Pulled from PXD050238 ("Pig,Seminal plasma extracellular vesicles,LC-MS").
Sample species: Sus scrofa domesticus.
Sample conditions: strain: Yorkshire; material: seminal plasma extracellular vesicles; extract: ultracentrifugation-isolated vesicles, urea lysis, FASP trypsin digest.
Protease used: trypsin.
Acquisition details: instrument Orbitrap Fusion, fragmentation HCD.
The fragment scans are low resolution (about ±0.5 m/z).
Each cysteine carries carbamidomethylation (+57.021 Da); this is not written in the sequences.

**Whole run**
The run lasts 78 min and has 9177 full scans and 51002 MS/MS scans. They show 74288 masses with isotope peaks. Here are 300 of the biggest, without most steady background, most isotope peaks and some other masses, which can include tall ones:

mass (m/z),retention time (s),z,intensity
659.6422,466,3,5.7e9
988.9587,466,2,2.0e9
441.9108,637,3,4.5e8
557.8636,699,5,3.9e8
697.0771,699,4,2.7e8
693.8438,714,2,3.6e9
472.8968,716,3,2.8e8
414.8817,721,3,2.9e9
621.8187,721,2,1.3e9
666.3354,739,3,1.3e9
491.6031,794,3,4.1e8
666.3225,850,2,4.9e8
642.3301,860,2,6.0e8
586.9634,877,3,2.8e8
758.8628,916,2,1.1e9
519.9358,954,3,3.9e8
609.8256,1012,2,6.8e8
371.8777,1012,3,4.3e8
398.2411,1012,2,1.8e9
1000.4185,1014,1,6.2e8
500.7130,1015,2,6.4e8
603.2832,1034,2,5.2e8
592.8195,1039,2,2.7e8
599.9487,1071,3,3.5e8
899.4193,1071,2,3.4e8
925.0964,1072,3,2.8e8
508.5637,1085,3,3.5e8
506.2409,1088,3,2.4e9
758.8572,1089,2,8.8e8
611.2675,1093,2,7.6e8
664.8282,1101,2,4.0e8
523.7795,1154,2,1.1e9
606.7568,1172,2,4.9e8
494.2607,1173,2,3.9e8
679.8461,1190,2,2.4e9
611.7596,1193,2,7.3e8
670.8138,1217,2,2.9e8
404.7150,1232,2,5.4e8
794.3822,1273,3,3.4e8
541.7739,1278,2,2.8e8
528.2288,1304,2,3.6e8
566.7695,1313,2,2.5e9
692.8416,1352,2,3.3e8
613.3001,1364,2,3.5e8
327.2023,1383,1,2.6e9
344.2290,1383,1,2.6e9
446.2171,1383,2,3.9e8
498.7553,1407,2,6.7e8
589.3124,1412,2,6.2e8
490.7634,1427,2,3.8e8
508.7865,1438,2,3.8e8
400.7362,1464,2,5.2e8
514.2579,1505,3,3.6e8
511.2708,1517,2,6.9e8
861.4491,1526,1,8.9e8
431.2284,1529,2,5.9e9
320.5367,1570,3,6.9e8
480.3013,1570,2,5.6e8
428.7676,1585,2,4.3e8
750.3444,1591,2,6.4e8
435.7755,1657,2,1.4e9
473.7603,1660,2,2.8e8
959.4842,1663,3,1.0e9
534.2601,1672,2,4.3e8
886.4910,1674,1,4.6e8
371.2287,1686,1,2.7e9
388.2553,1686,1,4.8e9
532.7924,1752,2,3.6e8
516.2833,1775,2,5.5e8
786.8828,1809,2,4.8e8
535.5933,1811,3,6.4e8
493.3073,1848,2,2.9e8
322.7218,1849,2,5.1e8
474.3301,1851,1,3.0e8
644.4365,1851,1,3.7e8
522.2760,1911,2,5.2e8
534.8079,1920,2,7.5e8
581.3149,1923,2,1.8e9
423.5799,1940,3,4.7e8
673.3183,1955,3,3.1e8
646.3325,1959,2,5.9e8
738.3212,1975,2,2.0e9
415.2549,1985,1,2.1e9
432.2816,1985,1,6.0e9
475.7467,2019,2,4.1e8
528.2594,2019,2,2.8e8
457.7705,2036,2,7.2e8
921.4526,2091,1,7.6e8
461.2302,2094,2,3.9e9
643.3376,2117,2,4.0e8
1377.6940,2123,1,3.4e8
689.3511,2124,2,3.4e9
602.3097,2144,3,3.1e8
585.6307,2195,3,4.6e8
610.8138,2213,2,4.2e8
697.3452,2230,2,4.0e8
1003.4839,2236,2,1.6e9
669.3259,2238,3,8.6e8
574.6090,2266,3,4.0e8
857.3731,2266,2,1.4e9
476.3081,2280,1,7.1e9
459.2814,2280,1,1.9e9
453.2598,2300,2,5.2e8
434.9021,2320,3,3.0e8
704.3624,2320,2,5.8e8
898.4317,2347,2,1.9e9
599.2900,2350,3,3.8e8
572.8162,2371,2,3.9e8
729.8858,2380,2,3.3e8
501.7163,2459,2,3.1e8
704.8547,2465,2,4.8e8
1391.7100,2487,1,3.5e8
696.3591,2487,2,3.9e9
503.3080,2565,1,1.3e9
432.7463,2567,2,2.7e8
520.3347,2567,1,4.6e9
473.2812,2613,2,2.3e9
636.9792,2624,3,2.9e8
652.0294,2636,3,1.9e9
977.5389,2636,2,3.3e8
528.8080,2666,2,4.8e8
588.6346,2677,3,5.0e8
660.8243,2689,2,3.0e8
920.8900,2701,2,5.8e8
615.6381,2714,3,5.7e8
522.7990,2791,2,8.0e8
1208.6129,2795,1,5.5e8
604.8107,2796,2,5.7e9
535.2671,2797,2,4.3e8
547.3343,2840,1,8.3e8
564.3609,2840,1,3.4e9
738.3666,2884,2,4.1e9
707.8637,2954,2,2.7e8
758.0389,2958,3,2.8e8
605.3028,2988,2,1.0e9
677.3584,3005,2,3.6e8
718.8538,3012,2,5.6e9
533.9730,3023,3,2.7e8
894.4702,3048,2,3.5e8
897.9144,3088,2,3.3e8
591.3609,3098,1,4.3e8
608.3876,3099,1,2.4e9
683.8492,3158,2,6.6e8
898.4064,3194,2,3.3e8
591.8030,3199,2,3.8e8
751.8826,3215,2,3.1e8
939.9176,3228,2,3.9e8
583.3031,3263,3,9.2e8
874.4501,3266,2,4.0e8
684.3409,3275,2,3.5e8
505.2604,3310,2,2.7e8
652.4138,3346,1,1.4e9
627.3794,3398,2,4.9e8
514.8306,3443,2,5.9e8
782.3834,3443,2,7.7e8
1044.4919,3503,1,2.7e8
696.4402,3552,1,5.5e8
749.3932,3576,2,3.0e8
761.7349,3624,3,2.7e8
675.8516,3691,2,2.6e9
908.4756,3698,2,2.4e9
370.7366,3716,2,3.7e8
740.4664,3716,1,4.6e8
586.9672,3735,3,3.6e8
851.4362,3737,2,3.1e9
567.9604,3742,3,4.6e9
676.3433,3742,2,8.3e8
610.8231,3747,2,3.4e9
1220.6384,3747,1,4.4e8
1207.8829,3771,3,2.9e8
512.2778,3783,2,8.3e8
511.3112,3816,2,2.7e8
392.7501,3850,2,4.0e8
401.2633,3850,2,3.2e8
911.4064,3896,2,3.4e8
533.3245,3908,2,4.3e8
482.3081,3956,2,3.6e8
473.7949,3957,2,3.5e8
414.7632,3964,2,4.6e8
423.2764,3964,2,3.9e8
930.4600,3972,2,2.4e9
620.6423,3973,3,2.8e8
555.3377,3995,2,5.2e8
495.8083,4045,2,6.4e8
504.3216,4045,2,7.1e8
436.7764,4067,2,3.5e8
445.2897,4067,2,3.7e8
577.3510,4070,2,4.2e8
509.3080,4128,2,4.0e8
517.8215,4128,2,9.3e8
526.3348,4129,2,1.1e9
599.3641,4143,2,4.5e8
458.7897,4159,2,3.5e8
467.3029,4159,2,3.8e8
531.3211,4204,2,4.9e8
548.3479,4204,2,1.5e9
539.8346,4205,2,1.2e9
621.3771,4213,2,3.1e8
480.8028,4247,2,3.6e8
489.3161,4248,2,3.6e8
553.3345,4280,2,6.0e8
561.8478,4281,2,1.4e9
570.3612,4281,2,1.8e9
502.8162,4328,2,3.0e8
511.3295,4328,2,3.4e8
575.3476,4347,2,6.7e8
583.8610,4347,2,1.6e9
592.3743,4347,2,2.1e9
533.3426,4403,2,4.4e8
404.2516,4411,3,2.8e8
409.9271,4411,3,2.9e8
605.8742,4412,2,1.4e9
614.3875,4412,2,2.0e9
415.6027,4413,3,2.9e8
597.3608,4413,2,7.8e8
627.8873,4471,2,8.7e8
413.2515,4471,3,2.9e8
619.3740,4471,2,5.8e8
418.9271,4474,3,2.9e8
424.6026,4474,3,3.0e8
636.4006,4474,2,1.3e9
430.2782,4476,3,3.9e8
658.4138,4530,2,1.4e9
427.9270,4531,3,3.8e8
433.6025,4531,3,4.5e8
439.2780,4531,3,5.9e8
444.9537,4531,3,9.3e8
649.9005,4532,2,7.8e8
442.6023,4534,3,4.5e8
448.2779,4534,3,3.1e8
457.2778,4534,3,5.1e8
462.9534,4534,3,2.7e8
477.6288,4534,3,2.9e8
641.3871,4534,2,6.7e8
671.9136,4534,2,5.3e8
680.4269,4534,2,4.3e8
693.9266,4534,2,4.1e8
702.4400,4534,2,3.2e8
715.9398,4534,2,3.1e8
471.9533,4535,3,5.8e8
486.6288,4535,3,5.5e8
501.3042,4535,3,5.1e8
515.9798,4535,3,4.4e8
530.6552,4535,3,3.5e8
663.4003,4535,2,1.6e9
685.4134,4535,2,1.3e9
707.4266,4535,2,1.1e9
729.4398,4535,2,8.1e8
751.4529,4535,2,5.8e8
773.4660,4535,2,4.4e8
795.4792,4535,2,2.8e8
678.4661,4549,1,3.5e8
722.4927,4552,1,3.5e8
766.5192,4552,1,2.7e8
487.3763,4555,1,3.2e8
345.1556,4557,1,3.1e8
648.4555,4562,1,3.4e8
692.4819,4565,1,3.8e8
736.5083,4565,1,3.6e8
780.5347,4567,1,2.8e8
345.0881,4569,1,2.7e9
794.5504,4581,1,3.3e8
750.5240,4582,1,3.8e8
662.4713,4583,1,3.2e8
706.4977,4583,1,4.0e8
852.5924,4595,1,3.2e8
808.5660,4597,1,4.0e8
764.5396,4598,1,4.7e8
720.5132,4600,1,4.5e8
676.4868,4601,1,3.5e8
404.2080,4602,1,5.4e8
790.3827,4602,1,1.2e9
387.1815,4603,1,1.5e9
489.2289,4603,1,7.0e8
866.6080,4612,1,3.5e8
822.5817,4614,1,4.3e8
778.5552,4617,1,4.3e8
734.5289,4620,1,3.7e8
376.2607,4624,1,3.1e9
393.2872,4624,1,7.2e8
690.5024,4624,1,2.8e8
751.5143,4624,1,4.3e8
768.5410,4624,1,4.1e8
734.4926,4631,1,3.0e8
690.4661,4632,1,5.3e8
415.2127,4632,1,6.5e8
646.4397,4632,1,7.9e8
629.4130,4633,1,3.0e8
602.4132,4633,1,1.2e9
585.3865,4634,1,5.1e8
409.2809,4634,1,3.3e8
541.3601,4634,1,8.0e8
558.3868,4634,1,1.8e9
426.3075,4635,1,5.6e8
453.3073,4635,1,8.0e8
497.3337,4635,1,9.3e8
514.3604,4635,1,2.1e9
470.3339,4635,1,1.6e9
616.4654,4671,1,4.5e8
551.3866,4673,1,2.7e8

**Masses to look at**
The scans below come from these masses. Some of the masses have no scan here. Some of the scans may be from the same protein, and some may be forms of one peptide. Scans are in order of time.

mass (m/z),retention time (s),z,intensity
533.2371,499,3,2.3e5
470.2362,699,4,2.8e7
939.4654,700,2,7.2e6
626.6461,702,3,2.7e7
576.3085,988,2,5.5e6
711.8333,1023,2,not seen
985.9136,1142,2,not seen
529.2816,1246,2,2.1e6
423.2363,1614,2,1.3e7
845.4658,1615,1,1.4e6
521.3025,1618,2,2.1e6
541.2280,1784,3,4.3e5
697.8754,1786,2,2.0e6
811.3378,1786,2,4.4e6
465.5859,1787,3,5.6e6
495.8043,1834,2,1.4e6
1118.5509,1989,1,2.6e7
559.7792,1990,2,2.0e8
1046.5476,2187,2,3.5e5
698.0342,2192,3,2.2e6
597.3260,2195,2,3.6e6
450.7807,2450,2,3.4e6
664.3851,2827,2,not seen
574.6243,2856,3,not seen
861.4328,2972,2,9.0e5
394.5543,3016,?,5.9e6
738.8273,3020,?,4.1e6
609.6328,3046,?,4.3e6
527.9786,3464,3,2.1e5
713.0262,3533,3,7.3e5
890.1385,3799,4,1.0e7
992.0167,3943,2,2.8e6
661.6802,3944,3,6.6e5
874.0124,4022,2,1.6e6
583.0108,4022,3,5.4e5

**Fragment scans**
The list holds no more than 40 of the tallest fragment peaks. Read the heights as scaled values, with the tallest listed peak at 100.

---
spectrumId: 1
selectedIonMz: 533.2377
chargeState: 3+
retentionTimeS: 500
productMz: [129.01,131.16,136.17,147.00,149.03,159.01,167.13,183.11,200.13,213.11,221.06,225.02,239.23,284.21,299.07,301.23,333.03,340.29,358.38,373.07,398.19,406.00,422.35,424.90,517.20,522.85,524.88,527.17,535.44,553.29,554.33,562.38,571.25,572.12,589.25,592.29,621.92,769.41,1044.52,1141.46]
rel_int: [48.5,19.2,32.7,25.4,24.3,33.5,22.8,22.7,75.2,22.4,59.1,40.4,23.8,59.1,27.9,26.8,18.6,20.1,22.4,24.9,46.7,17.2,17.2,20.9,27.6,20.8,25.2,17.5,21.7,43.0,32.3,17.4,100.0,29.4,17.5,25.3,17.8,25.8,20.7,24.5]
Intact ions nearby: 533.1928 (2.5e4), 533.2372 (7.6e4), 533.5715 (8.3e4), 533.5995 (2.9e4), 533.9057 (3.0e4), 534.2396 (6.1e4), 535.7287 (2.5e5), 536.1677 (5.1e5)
Putative IDs:
* GTAQVPDCSEPGDHK (near certain)
Fragment ions:
ion	m/z
a2	131.16
y1	147.00
b2	159.01
y3(2+)	200.13
b3-NH3	213.11
y2	284.21
y9(2+)	522.85
y5	553.29
y10-H2O(2+)	562.38
y10(2+)	571.25
y7	769.41
y9	1044.52
y10	1141.46

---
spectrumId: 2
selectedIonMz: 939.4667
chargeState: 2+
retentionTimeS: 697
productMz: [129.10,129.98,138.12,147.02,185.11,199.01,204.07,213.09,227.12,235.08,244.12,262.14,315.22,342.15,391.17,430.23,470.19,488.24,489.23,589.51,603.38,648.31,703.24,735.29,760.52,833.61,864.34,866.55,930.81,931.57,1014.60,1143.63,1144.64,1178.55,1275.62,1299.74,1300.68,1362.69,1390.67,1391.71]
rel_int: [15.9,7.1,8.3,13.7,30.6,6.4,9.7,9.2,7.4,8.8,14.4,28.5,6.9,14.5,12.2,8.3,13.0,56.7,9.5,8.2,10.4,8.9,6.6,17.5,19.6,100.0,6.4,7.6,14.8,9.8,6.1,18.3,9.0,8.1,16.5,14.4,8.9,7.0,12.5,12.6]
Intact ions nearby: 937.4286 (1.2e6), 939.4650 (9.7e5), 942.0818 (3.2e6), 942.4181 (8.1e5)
Putative IDs:
* VIPHRPTNVESCPEDK (near certain)
Fragment ions:
ion	m/z
y1-H2O	129.10
y1	147.02
a2	185.11
b2	213.09
y2-H2O	244.12
y2	262.14
y3	391.17
b4-NH3	430.23
y4-H2O	470.19
y4	488.24
y4 isotope	489.23
b5	603.38
y5	648.31
y6	735.29
y14(2+)	833.61
y7	864.34
b15(2+)	866.55
b9	1014.60
b10	1143.63
b10 isotope	1144.64
y10	1178.55
y11	1275.62
a12	1362.69
b12	1390.67
b12 isotope	1391.71

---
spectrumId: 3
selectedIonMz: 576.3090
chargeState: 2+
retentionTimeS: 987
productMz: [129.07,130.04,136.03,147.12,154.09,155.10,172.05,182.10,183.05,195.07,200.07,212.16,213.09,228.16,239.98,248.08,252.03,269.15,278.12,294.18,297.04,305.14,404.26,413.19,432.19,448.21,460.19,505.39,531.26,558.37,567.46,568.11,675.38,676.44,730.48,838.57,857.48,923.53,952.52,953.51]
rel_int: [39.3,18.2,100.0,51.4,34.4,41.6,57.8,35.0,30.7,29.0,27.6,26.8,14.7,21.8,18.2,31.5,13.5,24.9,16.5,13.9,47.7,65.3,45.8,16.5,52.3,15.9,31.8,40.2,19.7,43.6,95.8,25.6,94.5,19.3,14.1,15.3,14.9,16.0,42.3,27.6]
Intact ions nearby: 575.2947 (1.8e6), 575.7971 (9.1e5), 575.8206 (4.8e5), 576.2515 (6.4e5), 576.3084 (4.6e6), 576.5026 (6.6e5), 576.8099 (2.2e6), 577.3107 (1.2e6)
Putative IDs:
* QAGGYVATVGTK (near certain)
Fragment ions:
ion	m/z
y1-H2O	129.07
immonium Y	136.03
y1	147.12
a2	172.05
b2-H2O	182.10
b2	200.07
b3-NH3	239.98
y2	248.08
b4-NH3	297.04
y3	305.14
y4	404.26
y9(2+)	448.21
b5-NH3	460.19
y5	505.39
parent-H2O(2+)	567.46
parent-NH3(2+)	568.11
y7	675.38
y7 isotope	676.44
y8	838.57
y10	952.52
y10 isotope	953.51

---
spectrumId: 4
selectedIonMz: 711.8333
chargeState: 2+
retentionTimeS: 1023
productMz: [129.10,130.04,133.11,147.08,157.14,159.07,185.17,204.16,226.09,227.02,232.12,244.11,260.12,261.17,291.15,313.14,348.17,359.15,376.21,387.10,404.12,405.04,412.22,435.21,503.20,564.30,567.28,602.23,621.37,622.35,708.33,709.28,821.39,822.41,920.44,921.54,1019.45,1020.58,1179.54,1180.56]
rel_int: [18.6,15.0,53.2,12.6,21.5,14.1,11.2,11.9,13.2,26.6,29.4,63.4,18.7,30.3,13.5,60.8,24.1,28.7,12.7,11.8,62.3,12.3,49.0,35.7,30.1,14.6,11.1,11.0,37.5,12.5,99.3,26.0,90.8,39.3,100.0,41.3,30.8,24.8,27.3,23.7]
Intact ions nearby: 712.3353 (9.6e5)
Putative IDs:
* DQCVVISGESGSGK (near certain)
Fragment ions:
ion	m/z
y1-H2O	129.10
y1	147.08
y2	204.16
b2-H2O	226.09
b2-NH3	227.02
b2	244.11
y3	291.15
y4	348.17
a3	376.21
b3-NH3	387.10
b3	404.12
b3 isotope	405.04
y5	435.21
b4	503.20
y6	564.30
b5	602.23
y7	621.37
y7 isotope	622.35
y8	708.33
y8 isotope	709.28
y9	821.39
y9 isotope	822.41
y10	920.44
y10 isotope	921.54
y11	1019.45
y11 isotope	1020.58
y12	1179.54
y12 isotope	1180.56

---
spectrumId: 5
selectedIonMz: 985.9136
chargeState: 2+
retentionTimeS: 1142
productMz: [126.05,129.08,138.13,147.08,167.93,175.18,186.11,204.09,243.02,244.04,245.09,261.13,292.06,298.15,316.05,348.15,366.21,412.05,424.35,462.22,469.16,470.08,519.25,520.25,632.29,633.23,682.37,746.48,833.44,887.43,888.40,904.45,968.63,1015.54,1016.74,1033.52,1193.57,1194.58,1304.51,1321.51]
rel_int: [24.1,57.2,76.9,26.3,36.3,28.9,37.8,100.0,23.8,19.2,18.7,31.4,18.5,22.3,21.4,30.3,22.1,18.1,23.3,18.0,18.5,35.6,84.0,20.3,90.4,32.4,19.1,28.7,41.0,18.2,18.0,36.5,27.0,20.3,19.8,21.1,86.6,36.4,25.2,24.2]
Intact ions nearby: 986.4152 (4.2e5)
Putative IDs:
* EDAGNYQCEASNLGNSNK (near certain)
Fragment ions:
ion	m/z
y1-H2O	129.08
y1	147.08
b2	245.09
y2	261.13
b3-H2O	298.15
b3	316.05
y3	348.15
y4	462.22
b5-H2O	469.16
b5-NH3	470.08
y5	519.25
y5 isotope	520.25
y6	632.29
y6 isotope	633.23
y7	746.48
y8	833.44
y9-NH3	887.43
y9	904.45
y10-H2O	1015.54
y10	1033.52
y11	1193.57
y11 isotope	1194.58
y12-NH3	1304.51
y12 or b12-H2O	1321.51

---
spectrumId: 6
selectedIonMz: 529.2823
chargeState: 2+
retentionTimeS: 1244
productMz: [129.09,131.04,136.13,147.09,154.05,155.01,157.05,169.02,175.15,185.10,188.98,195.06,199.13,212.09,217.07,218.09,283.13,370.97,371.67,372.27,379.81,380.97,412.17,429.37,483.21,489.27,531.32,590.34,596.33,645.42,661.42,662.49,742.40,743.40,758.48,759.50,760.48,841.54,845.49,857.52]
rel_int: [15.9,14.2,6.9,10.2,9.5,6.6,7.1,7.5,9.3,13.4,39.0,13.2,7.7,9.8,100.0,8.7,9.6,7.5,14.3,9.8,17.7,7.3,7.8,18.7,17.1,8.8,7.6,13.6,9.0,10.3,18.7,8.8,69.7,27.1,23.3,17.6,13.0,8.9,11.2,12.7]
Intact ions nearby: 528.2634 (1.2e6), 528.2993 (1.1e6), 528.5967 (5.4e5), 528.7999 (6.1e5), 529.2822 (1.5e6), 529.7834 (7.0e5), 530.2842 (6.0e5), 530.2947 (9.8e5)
Putative IDs:
* SEVPNAEALK (near certain)
Fragment ions:
ion	m/z
y1-H2O	129.09
y1	147.09
a2	188.98
b2-H2O	199.13
b2	217.07
y7(2+)	371.67
y8-H2O(2+)	412.17
y5	531.32
y6	645.42
y7	742.40
y7 isotope	743.40
y8	841.54

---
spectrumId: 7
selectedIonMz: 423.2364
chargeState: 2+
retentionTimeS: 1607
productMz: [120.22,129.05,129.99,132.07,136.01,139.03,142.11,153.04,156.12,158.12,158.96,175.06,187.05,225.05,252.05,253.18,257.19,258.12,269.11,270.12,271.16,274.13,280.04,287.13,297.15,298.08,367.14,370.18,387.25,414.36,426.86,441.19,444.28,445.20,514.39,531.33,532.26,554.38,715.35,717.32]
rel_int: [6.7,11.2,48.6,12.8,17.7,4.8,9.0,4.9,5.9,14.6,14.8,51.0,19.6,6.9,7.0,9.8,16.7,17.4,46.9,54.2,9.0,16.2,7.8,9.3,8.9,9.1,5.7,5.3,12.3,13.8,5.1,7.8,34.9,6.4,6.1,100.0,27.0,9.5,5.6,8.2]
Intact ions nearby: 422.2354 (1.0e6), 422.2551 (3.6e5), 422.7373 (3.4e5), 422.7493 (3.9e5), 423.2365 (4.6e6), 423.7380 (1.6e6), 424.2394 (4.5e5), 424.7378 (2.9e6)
Putative IDs:
* QWSGLVR (near certain)
Fragment ions:
ion	m/z
y1-NH3	158.12
immonium W	158.96
y1	175.06
y2-NH3 or y5-H2O(2+)	257.19
y2	274.13
a2	287.13
b2-H2O	297.15
b2-NH3	298.08
y3-NH3	370.18
y3	387.25
parent-H2O(2+)	414.36
b4-H2O	441.19
y4	444.28
y4 isotope	445.20
y5-NH3	514.39
y5	531.33
y5 isotope	532.26
y6	717.32

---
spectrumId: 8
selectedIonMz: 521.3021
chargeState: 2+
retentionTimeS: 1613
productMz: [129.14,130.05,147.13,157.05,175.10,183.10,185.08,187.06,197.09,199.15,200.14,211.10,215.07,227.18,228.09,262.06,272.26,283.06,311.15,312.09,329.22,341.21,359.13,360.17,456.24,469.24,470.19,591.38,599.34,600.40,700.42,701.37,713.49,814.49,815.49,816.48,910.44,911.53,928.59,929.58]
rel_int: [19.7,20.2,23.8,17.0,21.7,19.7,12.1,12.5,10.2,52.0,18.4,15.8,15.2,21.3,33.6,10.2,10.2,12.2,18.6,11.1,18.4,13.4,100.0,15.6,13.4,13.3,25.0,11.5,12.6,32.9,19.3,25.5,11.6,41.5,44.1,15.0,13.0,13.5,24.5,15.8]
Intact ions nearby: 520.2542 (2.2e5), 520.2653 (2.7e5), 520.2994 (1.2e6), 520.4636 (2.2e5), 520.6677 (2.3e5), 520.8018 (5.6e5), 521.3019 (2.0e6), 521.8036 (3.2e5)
Putative IDs:
* INTLLQPDK (near certain)
Fragment ions:
ion	m/z
y1-H2O	129.14
y1	147.13
b2-NH3	211.10
b2	228.09
y2	262.06
b3-H2O	311.15
b3	329.22
y3-H2O	341.21
y3	359.13
y3 isotope	360.17
y4-H2O	469.24
y5	600.40
y6	713.49
y7	814.49
y8-NH3	911.53
y8	928.59
y8 isotope	929.58

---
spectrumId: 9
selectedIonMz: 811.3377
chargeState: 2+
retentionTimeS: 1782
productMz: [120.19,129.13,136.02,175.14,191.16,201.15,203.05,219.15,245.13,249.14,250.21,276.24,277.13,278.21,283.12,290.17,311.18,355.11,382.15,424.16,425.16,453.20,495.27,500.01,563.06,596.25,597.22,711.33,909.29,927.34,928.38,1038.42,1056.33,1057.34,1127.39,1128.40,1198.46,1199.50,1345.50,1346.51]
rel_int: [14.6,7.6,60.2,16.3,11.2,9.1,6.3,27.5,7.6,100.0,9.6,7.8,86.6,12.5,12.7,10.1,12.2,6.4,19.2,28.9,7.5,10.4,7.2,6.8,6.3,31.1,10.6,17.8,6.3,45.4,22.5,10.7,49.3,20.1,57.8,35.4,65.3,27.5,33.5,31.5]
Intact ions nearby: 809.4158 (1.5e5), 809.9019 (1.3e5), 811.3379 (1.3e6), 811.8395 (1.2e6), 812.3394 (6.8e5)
Putative IDs:
* IYFAAEDTDCCTR (near certain)
Fragment ions:
ion	m/z
immonium F	120.19
immonium Y	136.02
y1	175.14
a2	249.14
y2	276.24
b2	277.13
b3	424.16
b3 isotope	425.16
b4	495.27
y4	596.25
y4 isotope	597.22
y5	711.33
y7-H2O	909.29
y7	927.34
y7 isotope	928.38
y8-H2O	1038.42
y8	1056.33
y8 isotope	1057.34
y9	1127.39
y9 isotope	1128.40
y10	1198.46
y10 isotope	1199.50
y11	1345.50

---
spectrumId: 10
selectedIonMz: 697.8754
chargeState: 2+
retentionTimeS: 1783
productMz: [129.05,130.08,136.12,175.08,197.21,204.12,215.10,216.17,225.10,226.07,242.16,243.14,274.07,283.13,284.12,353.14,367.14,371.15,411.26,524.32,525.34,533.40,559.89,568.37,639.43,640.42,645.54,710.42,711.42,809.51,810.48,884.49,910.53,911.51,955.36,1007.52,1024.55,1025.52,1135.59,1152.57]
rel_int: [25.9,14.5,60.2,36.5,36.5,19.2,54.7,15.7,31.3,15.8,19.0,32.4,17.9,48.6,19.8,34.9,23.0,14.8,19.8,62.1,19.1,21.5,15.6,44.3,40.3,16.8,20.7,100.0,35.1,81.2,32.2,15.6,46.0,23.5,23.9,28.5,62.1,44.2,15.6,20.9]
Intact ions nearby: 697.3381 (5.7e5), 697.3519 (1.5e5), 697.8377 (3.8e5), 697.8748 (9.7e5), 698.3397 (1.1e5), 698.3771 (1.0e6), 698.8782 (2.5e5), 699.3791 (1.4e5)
Putative IDs:
* ELQNTVAN[Deamidated]LHVR (near certain)
Fragment ions:
ion	m/z
y1	175.08
a2	215.10
b2-H2O	225.10
b2	243.14
y2	274.07
b3-H2O	353.14
b3	371.15
y3	411.26
y4	524.32
y4 isotope	525.34
b5-H2O	568.37
y5	639.43
y5 isotope	640.42
y6	710.42
y6 isotope	711.42
y7	809.51
y7 isotope	810.48
y8	910.53
y8 isotope	911.51
y9-NH3	1007.52
y9	1024.55
y9 isotope	1025.52
y10-NH3	1135.59
y10	1152.57

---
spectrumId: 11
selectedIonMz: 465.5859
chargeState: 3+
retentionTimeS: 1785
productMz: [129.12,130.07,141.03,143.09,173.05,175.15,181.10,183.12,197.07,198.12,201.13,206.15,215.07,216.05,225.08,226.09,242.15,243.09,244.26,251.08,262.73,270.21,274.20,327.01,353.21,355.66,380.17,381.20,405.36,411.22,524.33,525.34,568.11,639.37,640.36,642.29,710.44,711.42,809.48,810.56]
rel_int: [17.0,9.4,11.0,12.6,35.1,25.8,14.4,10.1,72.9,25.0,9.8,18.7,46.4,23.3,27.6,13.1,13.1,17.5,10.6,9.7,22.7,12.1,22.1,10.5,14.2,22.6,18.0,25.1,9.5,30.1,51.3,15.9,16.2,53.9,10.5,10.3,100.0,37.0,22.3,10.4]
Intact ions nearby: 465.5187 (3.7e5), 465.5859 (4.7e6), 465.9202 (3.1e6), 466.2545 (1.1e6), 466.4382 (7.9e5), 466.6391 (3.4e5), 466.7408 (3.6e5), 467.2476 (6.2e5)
Same neutral mass as scan 10, in a different charge state and at about the same time. Shared peaks include scan 10's b2, y1, y2, y3, y4, y5, y6 and y7.
Putative IDs:
* ELQNTVAN[Deamidated]LHVR (near certain)
Fragment ions:
ion	m/z
y1	175.15
y3(2+)	206.15
a2	215.07
b2-H2O	225.08
b2	243.09
y4(2+)	262.73
y2	274.20
b3-H2O	353.21
y6(2+)	355.66
y7(2+)	405.36
y3	411.22
y4	524.33
y4 isotope	525.34
y5	639.37
y5 isotope	640.36
y6	710.44
y6 isotope	711.42
y7	809.48
y7 isotope	810.56

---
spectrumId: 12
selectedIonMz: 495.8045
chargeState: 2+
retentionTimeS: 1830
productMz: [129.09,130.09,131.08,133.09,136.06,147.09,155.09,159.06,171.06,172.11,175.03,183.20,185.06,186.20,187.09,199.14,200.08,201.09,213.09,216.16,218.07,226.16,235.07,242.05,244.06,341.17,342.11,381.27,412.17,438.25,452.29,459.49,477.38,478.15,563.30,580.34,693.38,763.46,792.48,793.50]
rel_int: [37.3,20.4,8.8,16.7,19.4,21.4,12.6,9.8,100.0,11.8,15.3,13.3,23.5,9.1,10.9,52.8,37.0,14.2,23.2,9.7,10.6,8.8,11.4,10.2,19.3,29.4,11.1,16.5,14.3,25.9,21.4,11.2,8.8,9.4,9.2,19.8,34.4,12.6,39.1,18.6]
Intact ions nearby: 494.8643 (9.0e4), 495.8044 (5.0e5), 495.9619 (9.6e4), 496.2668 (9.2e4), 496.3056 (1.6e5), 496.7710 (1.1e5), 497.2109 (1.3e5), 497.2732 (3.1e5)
Putative IDs:
* VVVLQAYAK (near certain)
Fragment ions:
ion	m/z
y1-H2O	129.09
immonium Y	136.06
y1	147.09
a2	171.06
b2	199.14
y2	218.07
y3	381.27
y4	452.29
y5-NH3	563.30
y5	580.34
y6	693.38
y7	792.48
y7 isotope	793.50

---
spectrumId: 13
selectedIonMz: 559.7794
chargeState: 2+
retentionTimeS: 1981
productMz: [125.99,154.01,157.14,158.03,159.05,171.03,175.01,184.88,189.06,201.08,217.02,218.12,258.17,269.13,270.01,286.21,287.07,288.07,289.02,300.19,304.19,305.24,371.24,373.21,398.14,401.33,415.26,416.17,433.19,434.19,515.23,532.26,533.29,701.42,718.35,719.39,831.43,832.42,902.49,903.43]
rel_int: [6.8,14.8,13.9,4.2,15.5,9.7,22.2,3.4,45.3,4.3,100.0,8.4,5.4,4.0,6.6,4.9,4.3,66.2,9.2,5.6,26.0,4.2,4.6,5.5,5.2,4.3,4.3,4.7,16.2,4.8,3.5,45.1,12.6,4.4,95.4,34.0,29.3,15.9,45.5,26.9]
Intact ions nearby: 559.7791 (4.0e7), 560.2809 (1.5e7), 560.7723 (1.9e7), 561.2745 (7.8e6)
Putative IDs:
* SEALWVEER (near certain)
Fragment ions:
ion	m/z
y1-H2O	157.14
immonium W	159.05
y1	175.01
a2	189.06
b2	217.02
b3-H2O	270.01
y2-H2O	286.21
b3	288.07
y2	304.19
a4	373.21
b4	401.33
y3-H2O	415.26
y3	433.19
y3 isotope	434.19
y4-NH3	515.23
y4	532.26
y4 isotope	533.29
y5-NH3	701.42
y5	718.35
y5 isotope	719.39
y6	831.43
y6 isotope	832.42
y7	902.49
y7 isotope	903.43

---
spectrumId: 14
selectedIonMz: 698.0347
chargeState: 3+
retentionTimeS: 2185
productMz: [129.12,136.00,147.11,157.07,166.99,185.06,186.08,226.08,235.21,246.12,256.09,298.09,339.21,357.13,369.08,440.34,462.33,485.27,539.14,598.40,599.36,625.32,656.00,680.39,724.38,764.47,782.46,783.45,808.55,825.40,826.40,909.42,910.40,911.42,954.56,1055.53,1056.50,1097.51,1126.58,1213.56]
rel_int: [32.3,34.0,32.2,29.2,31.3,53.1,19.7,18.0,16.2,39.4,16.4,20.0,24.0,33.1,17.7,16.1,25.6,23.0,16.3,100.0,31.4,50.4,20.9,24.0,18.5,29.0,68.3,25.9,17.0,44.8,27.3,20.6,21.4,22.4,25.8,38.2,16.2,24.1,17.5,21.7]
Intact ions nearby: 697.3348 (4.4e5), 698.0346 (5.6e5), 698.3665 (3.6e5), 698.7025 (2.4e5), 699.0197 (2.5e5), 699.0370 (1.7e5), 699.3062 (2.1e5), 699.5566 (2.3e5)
Putative IDs:
* KPTSALPSPSATETVYSEVK (near certain)
Fragment ions:
ion	m/z
y1-H2O	129.12
immonium Y	136.00
y1	147.11
b2	226.08
y2	246.12
b9(2+)	440.34
y4	462.33
b5	485.27
b6	598.40
b6 isotope	599.36
y5	625.32
y12(2+)	656.00
y6	724.38
b8-H2O	764.47
b8	782.46
b8 isotope	783.45
y7	825.40
y7 isotope	826.40
y8	954.56
y9	1055.53
y9 isotope	1056.50
y10	1126.58
y11	1213.56

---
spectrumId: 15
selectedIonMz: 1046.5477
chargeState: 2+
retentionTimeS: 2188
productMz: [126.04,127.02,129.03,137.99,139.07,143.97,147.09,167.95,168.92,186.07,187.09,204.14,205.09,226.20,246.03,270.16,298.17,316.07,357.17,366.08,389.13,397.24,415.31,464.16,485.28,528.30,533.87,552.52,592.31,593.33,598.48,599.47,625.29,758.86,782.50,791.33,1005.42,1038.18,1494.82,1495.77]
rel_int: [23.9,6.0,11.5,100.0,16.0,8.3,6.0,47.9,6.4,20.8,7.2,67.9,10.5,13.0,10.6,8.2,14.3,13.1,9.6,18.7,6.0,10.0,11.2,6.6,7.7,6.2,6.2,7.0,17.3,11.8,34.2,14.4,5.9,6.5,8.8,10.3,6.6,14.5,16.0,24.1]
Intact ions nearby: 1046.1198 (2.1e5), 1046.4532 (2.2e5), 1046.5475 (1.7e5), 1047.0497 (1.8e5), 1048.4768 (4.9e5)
Same neutral mass as scan 14, at another charge and at about the same time. Recurring here: that scan's b2, b5, b6, b8, y1 and y5.
Putative IDs:
* KPTSALPSPSATETVYSEVK (very likely)
Fragment ions:
ion	m/z
y1	147.09
b2	226.20
y3-H2O	357.17
b4-NH3	397.24
b5	485.28
b6	598.48
b6 isotope	599.47
y5	625.29
b8	782.50
y14	1494.82

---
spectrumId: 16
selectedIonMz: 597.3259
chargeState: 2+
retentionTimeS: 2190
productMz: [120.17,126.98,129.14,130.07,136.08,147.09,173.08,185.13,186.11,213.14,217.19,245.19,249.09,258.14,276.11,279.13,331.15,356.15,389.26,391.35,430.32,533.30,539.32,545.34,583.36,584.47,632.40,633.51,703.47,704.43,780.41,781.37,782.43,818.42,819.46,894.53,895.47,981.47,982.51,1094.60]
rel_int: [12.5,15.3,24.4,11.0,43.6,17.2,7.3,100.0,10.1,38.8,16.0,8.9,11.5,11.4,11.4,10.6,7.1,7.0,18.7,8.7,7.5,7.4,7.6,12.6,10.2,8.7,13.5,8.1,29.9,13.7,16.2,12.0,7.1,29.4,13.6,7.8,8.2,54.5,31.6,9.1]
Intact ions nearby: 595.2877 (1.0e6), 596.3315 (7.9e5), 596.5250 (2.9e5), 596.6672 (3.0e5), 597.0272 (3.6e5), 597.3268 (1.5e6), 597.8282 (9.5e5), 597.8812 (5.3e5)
Putative IDs:
* VLYDASGVLEK (near certain)
Fragment ions:
ion	m/z
y1-H2O	129.14
immonium Y	136.08
y1	147.09
a2	185.13
b2	213.14
y2-H2O	258.14
y2	276.11
y3	389.26
y5	545.34
y6	632.40
y7	703.47
y7 isotope	704.43
y8	818.42
y8 isotope	819.46
y9	981.47
y9 isotope	982.51
y10	1094.60

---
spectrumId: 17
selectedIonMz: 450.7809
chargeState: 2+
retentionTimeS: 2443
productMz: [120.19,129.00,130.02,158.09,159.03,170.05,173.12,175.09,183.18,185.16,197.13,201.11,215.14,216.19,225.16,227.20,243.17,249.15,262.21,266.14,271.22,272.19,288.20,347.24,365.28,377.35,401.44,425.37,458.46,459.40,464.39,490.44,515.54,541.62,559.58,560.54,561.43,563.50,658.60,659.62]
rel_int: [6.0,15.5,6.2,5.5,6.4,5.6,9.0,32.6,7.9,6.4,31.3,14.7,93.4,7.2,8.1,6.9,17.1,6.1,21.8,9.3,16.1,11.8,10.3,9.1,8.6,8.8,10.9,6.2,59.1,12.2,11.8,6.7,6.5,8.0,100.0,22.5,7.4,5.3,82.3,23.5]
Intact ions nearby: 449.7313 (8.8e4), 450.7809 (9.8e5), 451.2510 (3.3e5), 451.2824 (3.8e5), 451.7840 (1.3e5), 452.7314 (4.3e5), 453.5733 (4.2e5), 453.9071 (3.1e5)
Putative IDs:
* EIVTGLLR (near certain)
Fragment ions:
ion	m/z
y1-NH3	158.09
y1	175.09
a2	215.14
b2-H2O	225.16
b2	243.17
y2-NH3 or y5-H2O(2+)	271.22
y2	288.20
y3	401.44
b4-H2O	425.37
y4	458.46
y4 isotope	459.40
y5	559.58
y5 isotope	560.54
y6	658.60
y6 isotope	659.62

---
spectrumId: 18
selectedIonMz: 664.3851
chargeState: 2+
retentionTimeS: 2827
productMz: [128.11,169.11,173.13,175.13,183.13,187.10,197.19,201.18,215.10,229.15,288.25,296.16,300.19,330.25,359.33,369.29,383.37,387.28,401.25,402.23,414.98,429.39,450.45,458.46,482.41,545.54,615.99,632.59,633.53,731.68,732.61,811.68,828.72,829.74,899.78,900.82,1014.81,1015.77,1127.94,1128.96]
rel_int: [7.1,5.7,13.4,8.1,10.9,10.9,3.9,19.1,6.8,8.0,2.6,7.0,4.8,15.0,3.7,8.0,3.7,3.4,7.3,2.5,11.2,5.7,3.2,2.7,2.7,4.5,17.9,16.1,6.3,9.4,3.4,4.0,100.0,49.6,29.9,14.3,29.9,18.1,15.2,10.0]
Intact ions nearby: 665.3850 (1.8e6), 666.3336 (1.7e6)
Putative IDs:
* VTLDAPVSSVALR (near certain)
Fragment ions:
ion	m/z
y1	175.13
b2	201.18
y3	359.33
y8(2+)	414.98
b4	429.39
y9(2+)	450.45
y4	458.46
b5-H2O	482.41
y5	545.54
y6	632.59
y6 isotope	633.53
y7	731.68
y7 isotope	732.61
y8-NH3	811.68
y8	828.72
y8 isotope	829.74
y9	899.78
y9 isotope	900.82
y10	1014.81
y10 isotope	1015.77
y11	1127.94
y11 isotope	1128.96

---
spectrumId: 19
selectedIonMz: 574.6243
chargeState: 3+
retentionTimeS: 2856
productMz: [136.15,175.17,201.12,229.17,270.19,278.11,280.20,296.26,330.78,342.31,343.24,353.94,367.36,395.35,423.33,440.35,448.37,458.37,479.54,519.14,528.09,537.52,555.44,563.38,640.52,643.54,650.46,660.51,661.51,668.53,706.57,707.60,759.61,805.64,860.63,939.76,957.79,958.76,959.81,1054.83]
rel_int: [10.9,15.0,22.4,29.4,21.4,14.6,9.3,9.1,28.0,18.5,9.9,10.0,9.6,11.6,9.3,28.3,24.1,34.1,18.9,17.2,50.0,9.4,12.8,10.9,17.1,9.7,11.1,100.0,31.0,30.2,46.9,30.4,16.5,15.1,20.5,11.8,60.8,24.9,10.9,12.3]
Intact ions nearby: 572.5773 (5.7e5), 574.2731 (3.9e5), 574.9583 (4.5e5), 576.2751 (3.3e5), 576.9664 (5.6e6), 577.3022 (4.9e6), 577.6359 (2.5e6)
Putative IDs:
* PGDTSPLPPTVPDCLR (near certain)
Fragment ions:
ion	m/z
y1	175.17
b3	270.19
y5(2+)	330.78
b5-H2O	440.35
y3	448.37
b5	458.37
y8(2+)	479.54
y9-H2O(2+)	519.14
y9(2+)	528.09
b6	555.44
y4	563.38
a7	640.52
y5-NH3	643.54
b7-H2O	650.46
y5	660.51
y5 isotope	661.51
b7	668.53
y6	759.61
y7	860.63
y8	957.79
y8 isotope	958.76
y9	1054.83

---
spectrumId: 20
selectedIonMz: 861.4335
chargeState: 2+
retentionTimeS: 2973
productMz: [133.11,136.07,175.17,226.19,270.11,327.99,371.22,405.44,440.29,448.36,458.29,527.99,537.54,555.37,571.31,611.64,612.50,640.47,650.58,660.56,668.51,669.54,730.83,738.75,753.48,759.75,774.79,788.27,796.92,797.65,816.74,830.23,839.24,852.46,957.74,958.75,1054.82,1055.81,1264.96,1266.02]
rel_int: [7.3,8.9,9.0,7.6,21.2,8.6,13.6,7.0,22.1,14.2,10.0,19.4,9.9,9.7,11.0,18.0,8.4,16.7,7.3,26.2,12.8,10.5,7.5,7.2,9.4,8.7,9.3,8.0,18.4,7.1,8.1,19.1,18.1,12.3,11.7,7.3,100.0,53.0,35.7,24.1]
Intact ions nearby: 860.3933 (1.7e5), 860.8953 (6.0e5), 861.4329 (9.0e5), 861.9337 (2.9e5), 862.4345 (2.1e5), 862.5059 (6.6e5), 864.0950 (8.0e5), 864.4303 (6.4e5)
Same neutral mass as scan 19, at another charge, but 2 min later. Recurring here: scan 19's b7, y1, y3, y5, y6, y8, y9 and y9(2+).
Putative IDs:
* PGDTSPLPPTVPDCLR (near certain)
Fragment ions:
ion	m/z
y1	175.17
b3	270.11
b4	371.22
b5-H2O	440.29
y3	448.36
b5	458.29
y9(2+)	527.99
b6-H2O	537.54
b6	555.37
a7	640.47
b7-H2O	650.58
y5	660.56
b7	668.51
y6	759.75
parent-H2O(2+)	852.46
y8	957.74
y8 isotope	958.75
y9	1054.82
y9 isotope	1055.81
y11	1264.96
y11 isotope	1266.02

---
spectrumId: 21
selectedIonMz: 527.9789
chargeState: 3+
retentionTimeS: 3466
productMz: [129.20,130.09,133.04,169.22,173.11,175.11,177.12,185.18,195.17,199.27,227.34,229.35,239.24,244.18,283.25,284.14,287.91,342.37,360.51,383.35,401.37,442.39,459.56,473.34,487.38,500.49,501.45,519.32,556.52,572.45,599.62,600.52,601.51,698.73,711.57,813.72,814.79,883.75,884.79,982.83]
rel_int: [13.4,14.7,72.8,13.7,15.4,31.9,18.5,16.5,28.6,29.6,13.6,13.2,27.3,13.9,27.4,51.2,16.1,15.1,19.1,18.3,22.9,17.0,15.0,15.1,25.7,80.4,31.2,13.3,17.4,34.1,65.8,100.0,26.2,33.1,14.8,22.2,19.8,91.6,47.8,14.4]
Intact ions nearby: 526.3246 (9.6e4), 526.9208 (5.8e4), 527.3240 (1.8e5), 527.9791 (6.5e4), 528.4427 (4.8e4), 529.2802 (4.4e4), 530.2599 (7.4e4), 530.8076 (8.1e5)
Putative IDs:
* NRDTLPADVVVILR picked at isotope +1 (near certain)
Fragment ions:
ion	m/z
y1	175.11
y3	401.37
b8(2+)	442.39
b4	487.38
y4	500.49
y4 isotope	501.45
a5	572.45
y5	599.62
b5	600.52
b5 isotope	601.51
y6	698.73
y7	813.72
b8	883.75

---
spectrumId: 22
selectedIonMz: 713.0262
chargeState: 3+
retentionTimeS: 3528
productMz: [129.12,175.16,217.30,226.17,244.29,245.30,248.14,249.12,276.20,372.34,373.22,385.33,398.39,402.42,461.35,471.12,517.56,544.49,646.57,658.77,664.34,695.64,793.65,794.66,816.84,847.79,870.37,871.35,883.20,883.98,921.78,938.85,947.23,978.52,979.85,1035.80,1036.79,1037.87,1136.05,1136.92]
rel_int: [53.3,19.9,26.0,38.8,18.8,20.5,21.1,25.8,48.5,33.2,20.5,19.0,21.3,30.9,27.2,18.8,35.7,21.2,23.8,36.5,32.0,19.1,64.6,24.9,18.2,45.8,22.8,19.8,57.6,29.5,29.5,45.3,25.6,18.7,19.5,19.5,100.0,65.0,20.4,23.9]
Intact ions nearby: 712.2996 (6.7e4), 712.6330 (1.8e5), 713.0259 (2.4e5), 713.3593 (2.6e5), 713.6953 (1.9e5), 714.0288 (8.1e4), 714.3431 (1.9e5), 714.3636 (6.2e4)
Putative IDs:
* FPQATDQTLVDKFEDNLR (near certain)
Fragment ions:
ion	m/z
a2	217.30
b2	245.30
y3	402.42
y4	517.56
y5	646.57
y17(3+) or b12-H2O(2+)	664.34
y6	793.65
y6 isotope	794.66
y14(2+)	847.79
y15(2+)	883.20
y7	921.78
y16(2+)	947.23
y8	1036.79
y8 isotope	1037.87

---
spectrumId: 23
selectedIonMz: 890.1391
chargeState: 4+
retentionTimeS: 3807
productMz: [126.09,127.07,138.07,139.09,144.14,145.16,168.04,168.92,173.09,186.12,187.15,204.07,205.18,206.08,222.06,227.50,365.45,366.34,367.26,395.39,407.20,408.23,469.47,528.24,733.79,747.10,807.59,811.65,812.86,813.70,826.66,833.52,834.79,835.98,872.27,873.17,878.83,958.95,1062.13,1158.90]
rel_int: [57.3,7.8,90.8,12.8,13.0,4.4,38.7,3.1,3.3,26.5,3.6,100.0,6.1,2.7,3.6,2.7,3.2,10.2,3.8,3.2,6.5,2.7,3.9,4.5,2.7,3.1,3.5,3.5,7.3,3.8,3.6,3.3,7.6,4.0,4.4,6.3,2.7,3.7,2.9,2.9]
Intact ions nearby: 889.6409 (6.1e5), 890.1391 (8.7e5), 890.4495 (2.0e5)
Putative IDs: not identified

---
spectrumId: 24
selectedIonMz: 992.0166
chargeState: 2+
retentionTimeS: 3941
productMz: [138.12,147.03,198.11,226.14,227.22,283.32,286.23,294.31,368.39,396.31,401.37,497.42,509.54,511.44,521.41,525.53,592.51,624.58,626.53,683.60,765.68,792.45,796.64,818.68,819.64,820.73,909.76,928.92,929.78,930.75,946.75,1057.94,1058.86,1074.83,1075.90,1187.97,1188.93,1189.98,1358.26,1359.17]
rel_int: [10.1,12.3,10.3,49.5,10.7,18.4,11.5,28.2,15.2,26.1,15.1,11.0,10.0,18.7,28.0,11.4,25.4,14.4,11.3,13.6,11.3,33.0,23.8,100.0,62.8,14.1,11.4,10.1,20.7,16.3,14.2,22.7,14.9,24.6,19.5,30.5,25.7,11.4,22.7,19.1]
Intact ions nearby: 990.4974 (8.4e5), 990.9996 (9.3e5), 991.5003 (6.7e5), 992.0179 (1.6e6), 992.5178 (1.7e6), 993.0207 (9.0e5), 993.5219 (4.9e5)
Putative IDs:
* DGLDPQGLLQQPEAGGIFK (near certain)
Fragment ions:
ion	m/z
b3	286.23
y2	294.31
b4	401.37
y5	521.41
y6	592.51
b6	626.53
b7	683.60
b8	796.64
y8	818.68
y8 isotope	819.64
b9	909.76
y9-NH3	929.78
y9	946.75
y10	1074.83
y10 isotope	1075.90
y11	1187.97
y11 isotope	1188.93

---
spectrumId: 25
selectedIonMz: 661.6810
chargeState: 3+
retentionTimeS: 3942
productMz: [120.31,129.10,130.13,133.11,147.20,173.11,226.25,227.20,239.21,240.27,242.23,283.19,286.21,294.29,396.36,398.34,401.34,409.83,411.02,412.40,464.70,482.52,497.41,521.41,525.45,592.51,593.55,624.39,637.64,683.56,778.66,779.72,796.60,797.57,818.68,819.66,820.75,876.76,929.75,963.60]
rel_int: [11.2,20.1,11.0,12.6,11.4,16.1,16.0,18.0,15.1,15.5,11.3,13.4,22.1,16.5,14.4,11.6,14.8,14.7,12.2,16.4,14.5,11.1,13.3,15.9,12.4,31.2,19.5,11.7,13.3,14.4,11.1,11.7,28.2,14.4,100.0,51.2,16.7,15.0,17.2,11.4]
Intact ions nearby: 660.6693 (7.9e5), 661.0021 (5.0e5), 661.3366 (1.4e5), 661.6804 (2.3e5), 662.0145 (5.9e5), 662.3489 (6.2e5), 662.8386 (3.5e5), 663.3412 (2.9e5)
Same neutral mass as scan 24, in a different charge state and at about the same time. Recurring here: scan 24's b3, b4, b7, b8, y2, y5, y6 and y8.
Putative IDs:
* DGLDPQGLLQQPEAGGIFK (near certain)
Fragment ions:
ion	m/z
immonium F	120.31
y1	147.20
b2	173.11
b3	286.21
y2	294.29
b4	401.34
y8(2+)	409.83
y5	521.41
y6	592.51
b7	683.56
b8	796.60
b8 isotope	797.57
y8	818.68
y8 isotope	819.66

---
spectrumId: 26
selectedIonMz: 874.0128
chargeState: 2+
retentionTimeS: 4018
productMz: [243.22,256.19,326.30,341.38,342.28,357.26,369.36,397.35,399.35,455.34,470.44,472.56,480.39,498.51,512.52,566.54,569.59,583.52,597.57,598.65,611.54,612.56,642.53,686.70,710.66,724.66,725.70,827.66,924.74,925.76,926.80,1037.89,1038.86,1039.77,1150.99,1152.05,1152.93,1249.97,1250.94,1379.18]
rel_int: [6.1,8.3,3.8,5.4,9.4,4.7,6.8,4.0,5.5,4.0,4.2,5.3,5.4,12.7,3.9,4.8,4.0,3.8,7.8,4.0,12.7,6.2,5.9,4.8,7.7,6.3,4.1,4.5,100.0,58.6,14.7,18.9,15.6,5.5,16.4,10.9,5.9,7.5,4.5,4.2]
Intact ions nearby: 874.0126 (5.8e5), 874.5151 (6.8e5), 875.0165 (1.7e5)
Putative IDs:
* VGVLEVLLPGQPEAVAR (near certain)
Fragment ions:
ion	m/z
b3	256.19
a4	341.38
b4	369.36
y4-NH3	399.35
a5	470.44
b5-H2O	480.39
b5	498.51
a6	569.59
b6	597.57
b6 isotope	598.65
y6	642.53
b7	710.66
y8	827.66
y9	924.74
y9 isotope	925.76
y10	1037.89
y10 isotope	1038.86
y11	1150.99
y11 isotope	1152.05
y12	1249.97
y12 isotope	1250.94

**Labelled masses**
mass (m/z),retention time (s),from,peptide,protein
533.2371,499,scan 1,GTAQVPDCSEPGDHK,MYO3B
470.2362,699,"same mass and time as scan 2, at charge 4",VIPHRPTNVESCPEDK,ENPP3
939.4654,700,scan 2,VIPHRPTNVESCPEDK,ENPP3
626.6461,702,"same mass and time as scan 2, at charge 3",VIPHRPTNVESCPEDK,ENPP3
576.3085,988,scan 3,QAGGYVATVGTK,RGN
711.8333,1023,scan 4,DQCVVISGESGSGK,MYO3B
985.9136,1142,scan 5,EDAGNYQCEASNLGNSNK,Ig-like domain-containing protein (A0A8D1TXW9)
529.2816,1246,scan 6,SEVPNAEALK,MYO3B
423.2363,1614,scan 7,QWSGLVR,PLSCR1
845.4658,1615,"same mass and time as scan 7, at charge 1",QWSGLVR,PLSCR1
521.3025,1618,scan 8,INTLLQPDK,MYO3B
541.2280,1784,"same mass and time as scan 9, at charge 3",IYFAAEDTDCCTR,PLSCR1
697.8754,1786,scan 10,ELQNTVAN[Deamidated]LHVR,Secretory carrier-associated membrane protein (A0A8D0PDH6)
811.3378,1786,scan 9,IYFAAEDTDCCTR,PLSCR1
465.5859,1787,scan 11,ELQNTVAN[Deamidated]LHVR,Secretory carrier-associated membrane protein (A0A8D0PDH6)
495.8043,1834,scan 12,VVVLQAYAK,MYO3B
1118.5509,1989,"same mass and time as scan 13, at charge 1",SEALWVEER,ENPP3
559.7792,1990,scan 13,SEALWVEER,ENPP3
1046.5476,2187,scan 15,KPTSALPSPSATETVYSEVK,Ig-like domain-containing protein (A0A8D1TXW9)
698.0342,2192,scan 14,KPTSALPSPSATETVYSEVK,Ig-like domain-containing protein (A0A8D1TXW9)
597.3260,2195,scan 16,VLYDASGVLEK,MYO3B
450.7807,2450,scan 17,EIVTGLLR,Ig-like domain-containing protein (A0A8D1TXW9)
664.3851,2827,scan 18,VTLDAPVSSVALR,RGN
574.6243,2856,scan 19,PGDTSPLPPTVPDCLR,ENPP3
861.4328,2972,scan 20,PGDTSPLPPTVPDCLR,ENPP3
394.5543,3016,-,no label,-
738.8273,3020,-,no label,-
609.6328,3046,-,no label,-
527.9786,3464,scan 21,NRDTLPADVVVILR picked at isotope +1,MYO3B
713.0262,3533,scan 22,FPQATDQTLVDKFEDNLR,MYO3B
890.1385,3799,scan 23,no label,-
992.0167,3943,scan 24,DGLDPQGLLQQPEAGGIFK,RGN
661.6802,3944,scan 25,DGLDPQGLLQQPEAGGIFK,RGN
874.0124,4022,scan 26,VGVLEVLLPGQPEAVAR,Glutathione synthetase (A0A4X1T8D9)
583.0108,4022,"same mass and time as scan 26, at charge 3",VGVLEVLLPGQPEAVAR,Glutathione synthetase (A0A4X1T8D9)

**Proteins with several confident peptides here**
- Scans 1, 4, 6, 8, 12, 16, 21 and 22: 8 peptides of non-specific serine/threonine protein kinase (MYO3B, A0A4X1VKX1). These scans cover residues 416-429, 616-625, 686-694, 788-805, 828-852, 1051-1059 and 1146-1160 of its 1345 residues.
- Scans 2, 13, 19 and 20: 3 peptides of Ectonucleotide pyrophosphatase/phosphodiesterase family member 3 (ENPP3, K7GMV8). These scans cover residues 650-665 and 806-830 of its 874 residues.
- Scans 3, 18, 24 and 25: 3 peptides of Regucalcin (RGN, Q06AA3). These scans cover residues 52-76 and 265-283 of its 299 residues.
- Scans 5, 14, 15 and 17: 3 peptides of Ig-like domain-containing protein (A0A8D1TXW9). These scans cover residues 132-139, 301-318 and 417-436 of its 438 residues.
- Scans 7 and 9: 2 peptides of Phospholipid scramblase (PLSCR1, A0A8D0UHS5). These scans cover residues 143-155 and 266-272 of its 321 residues.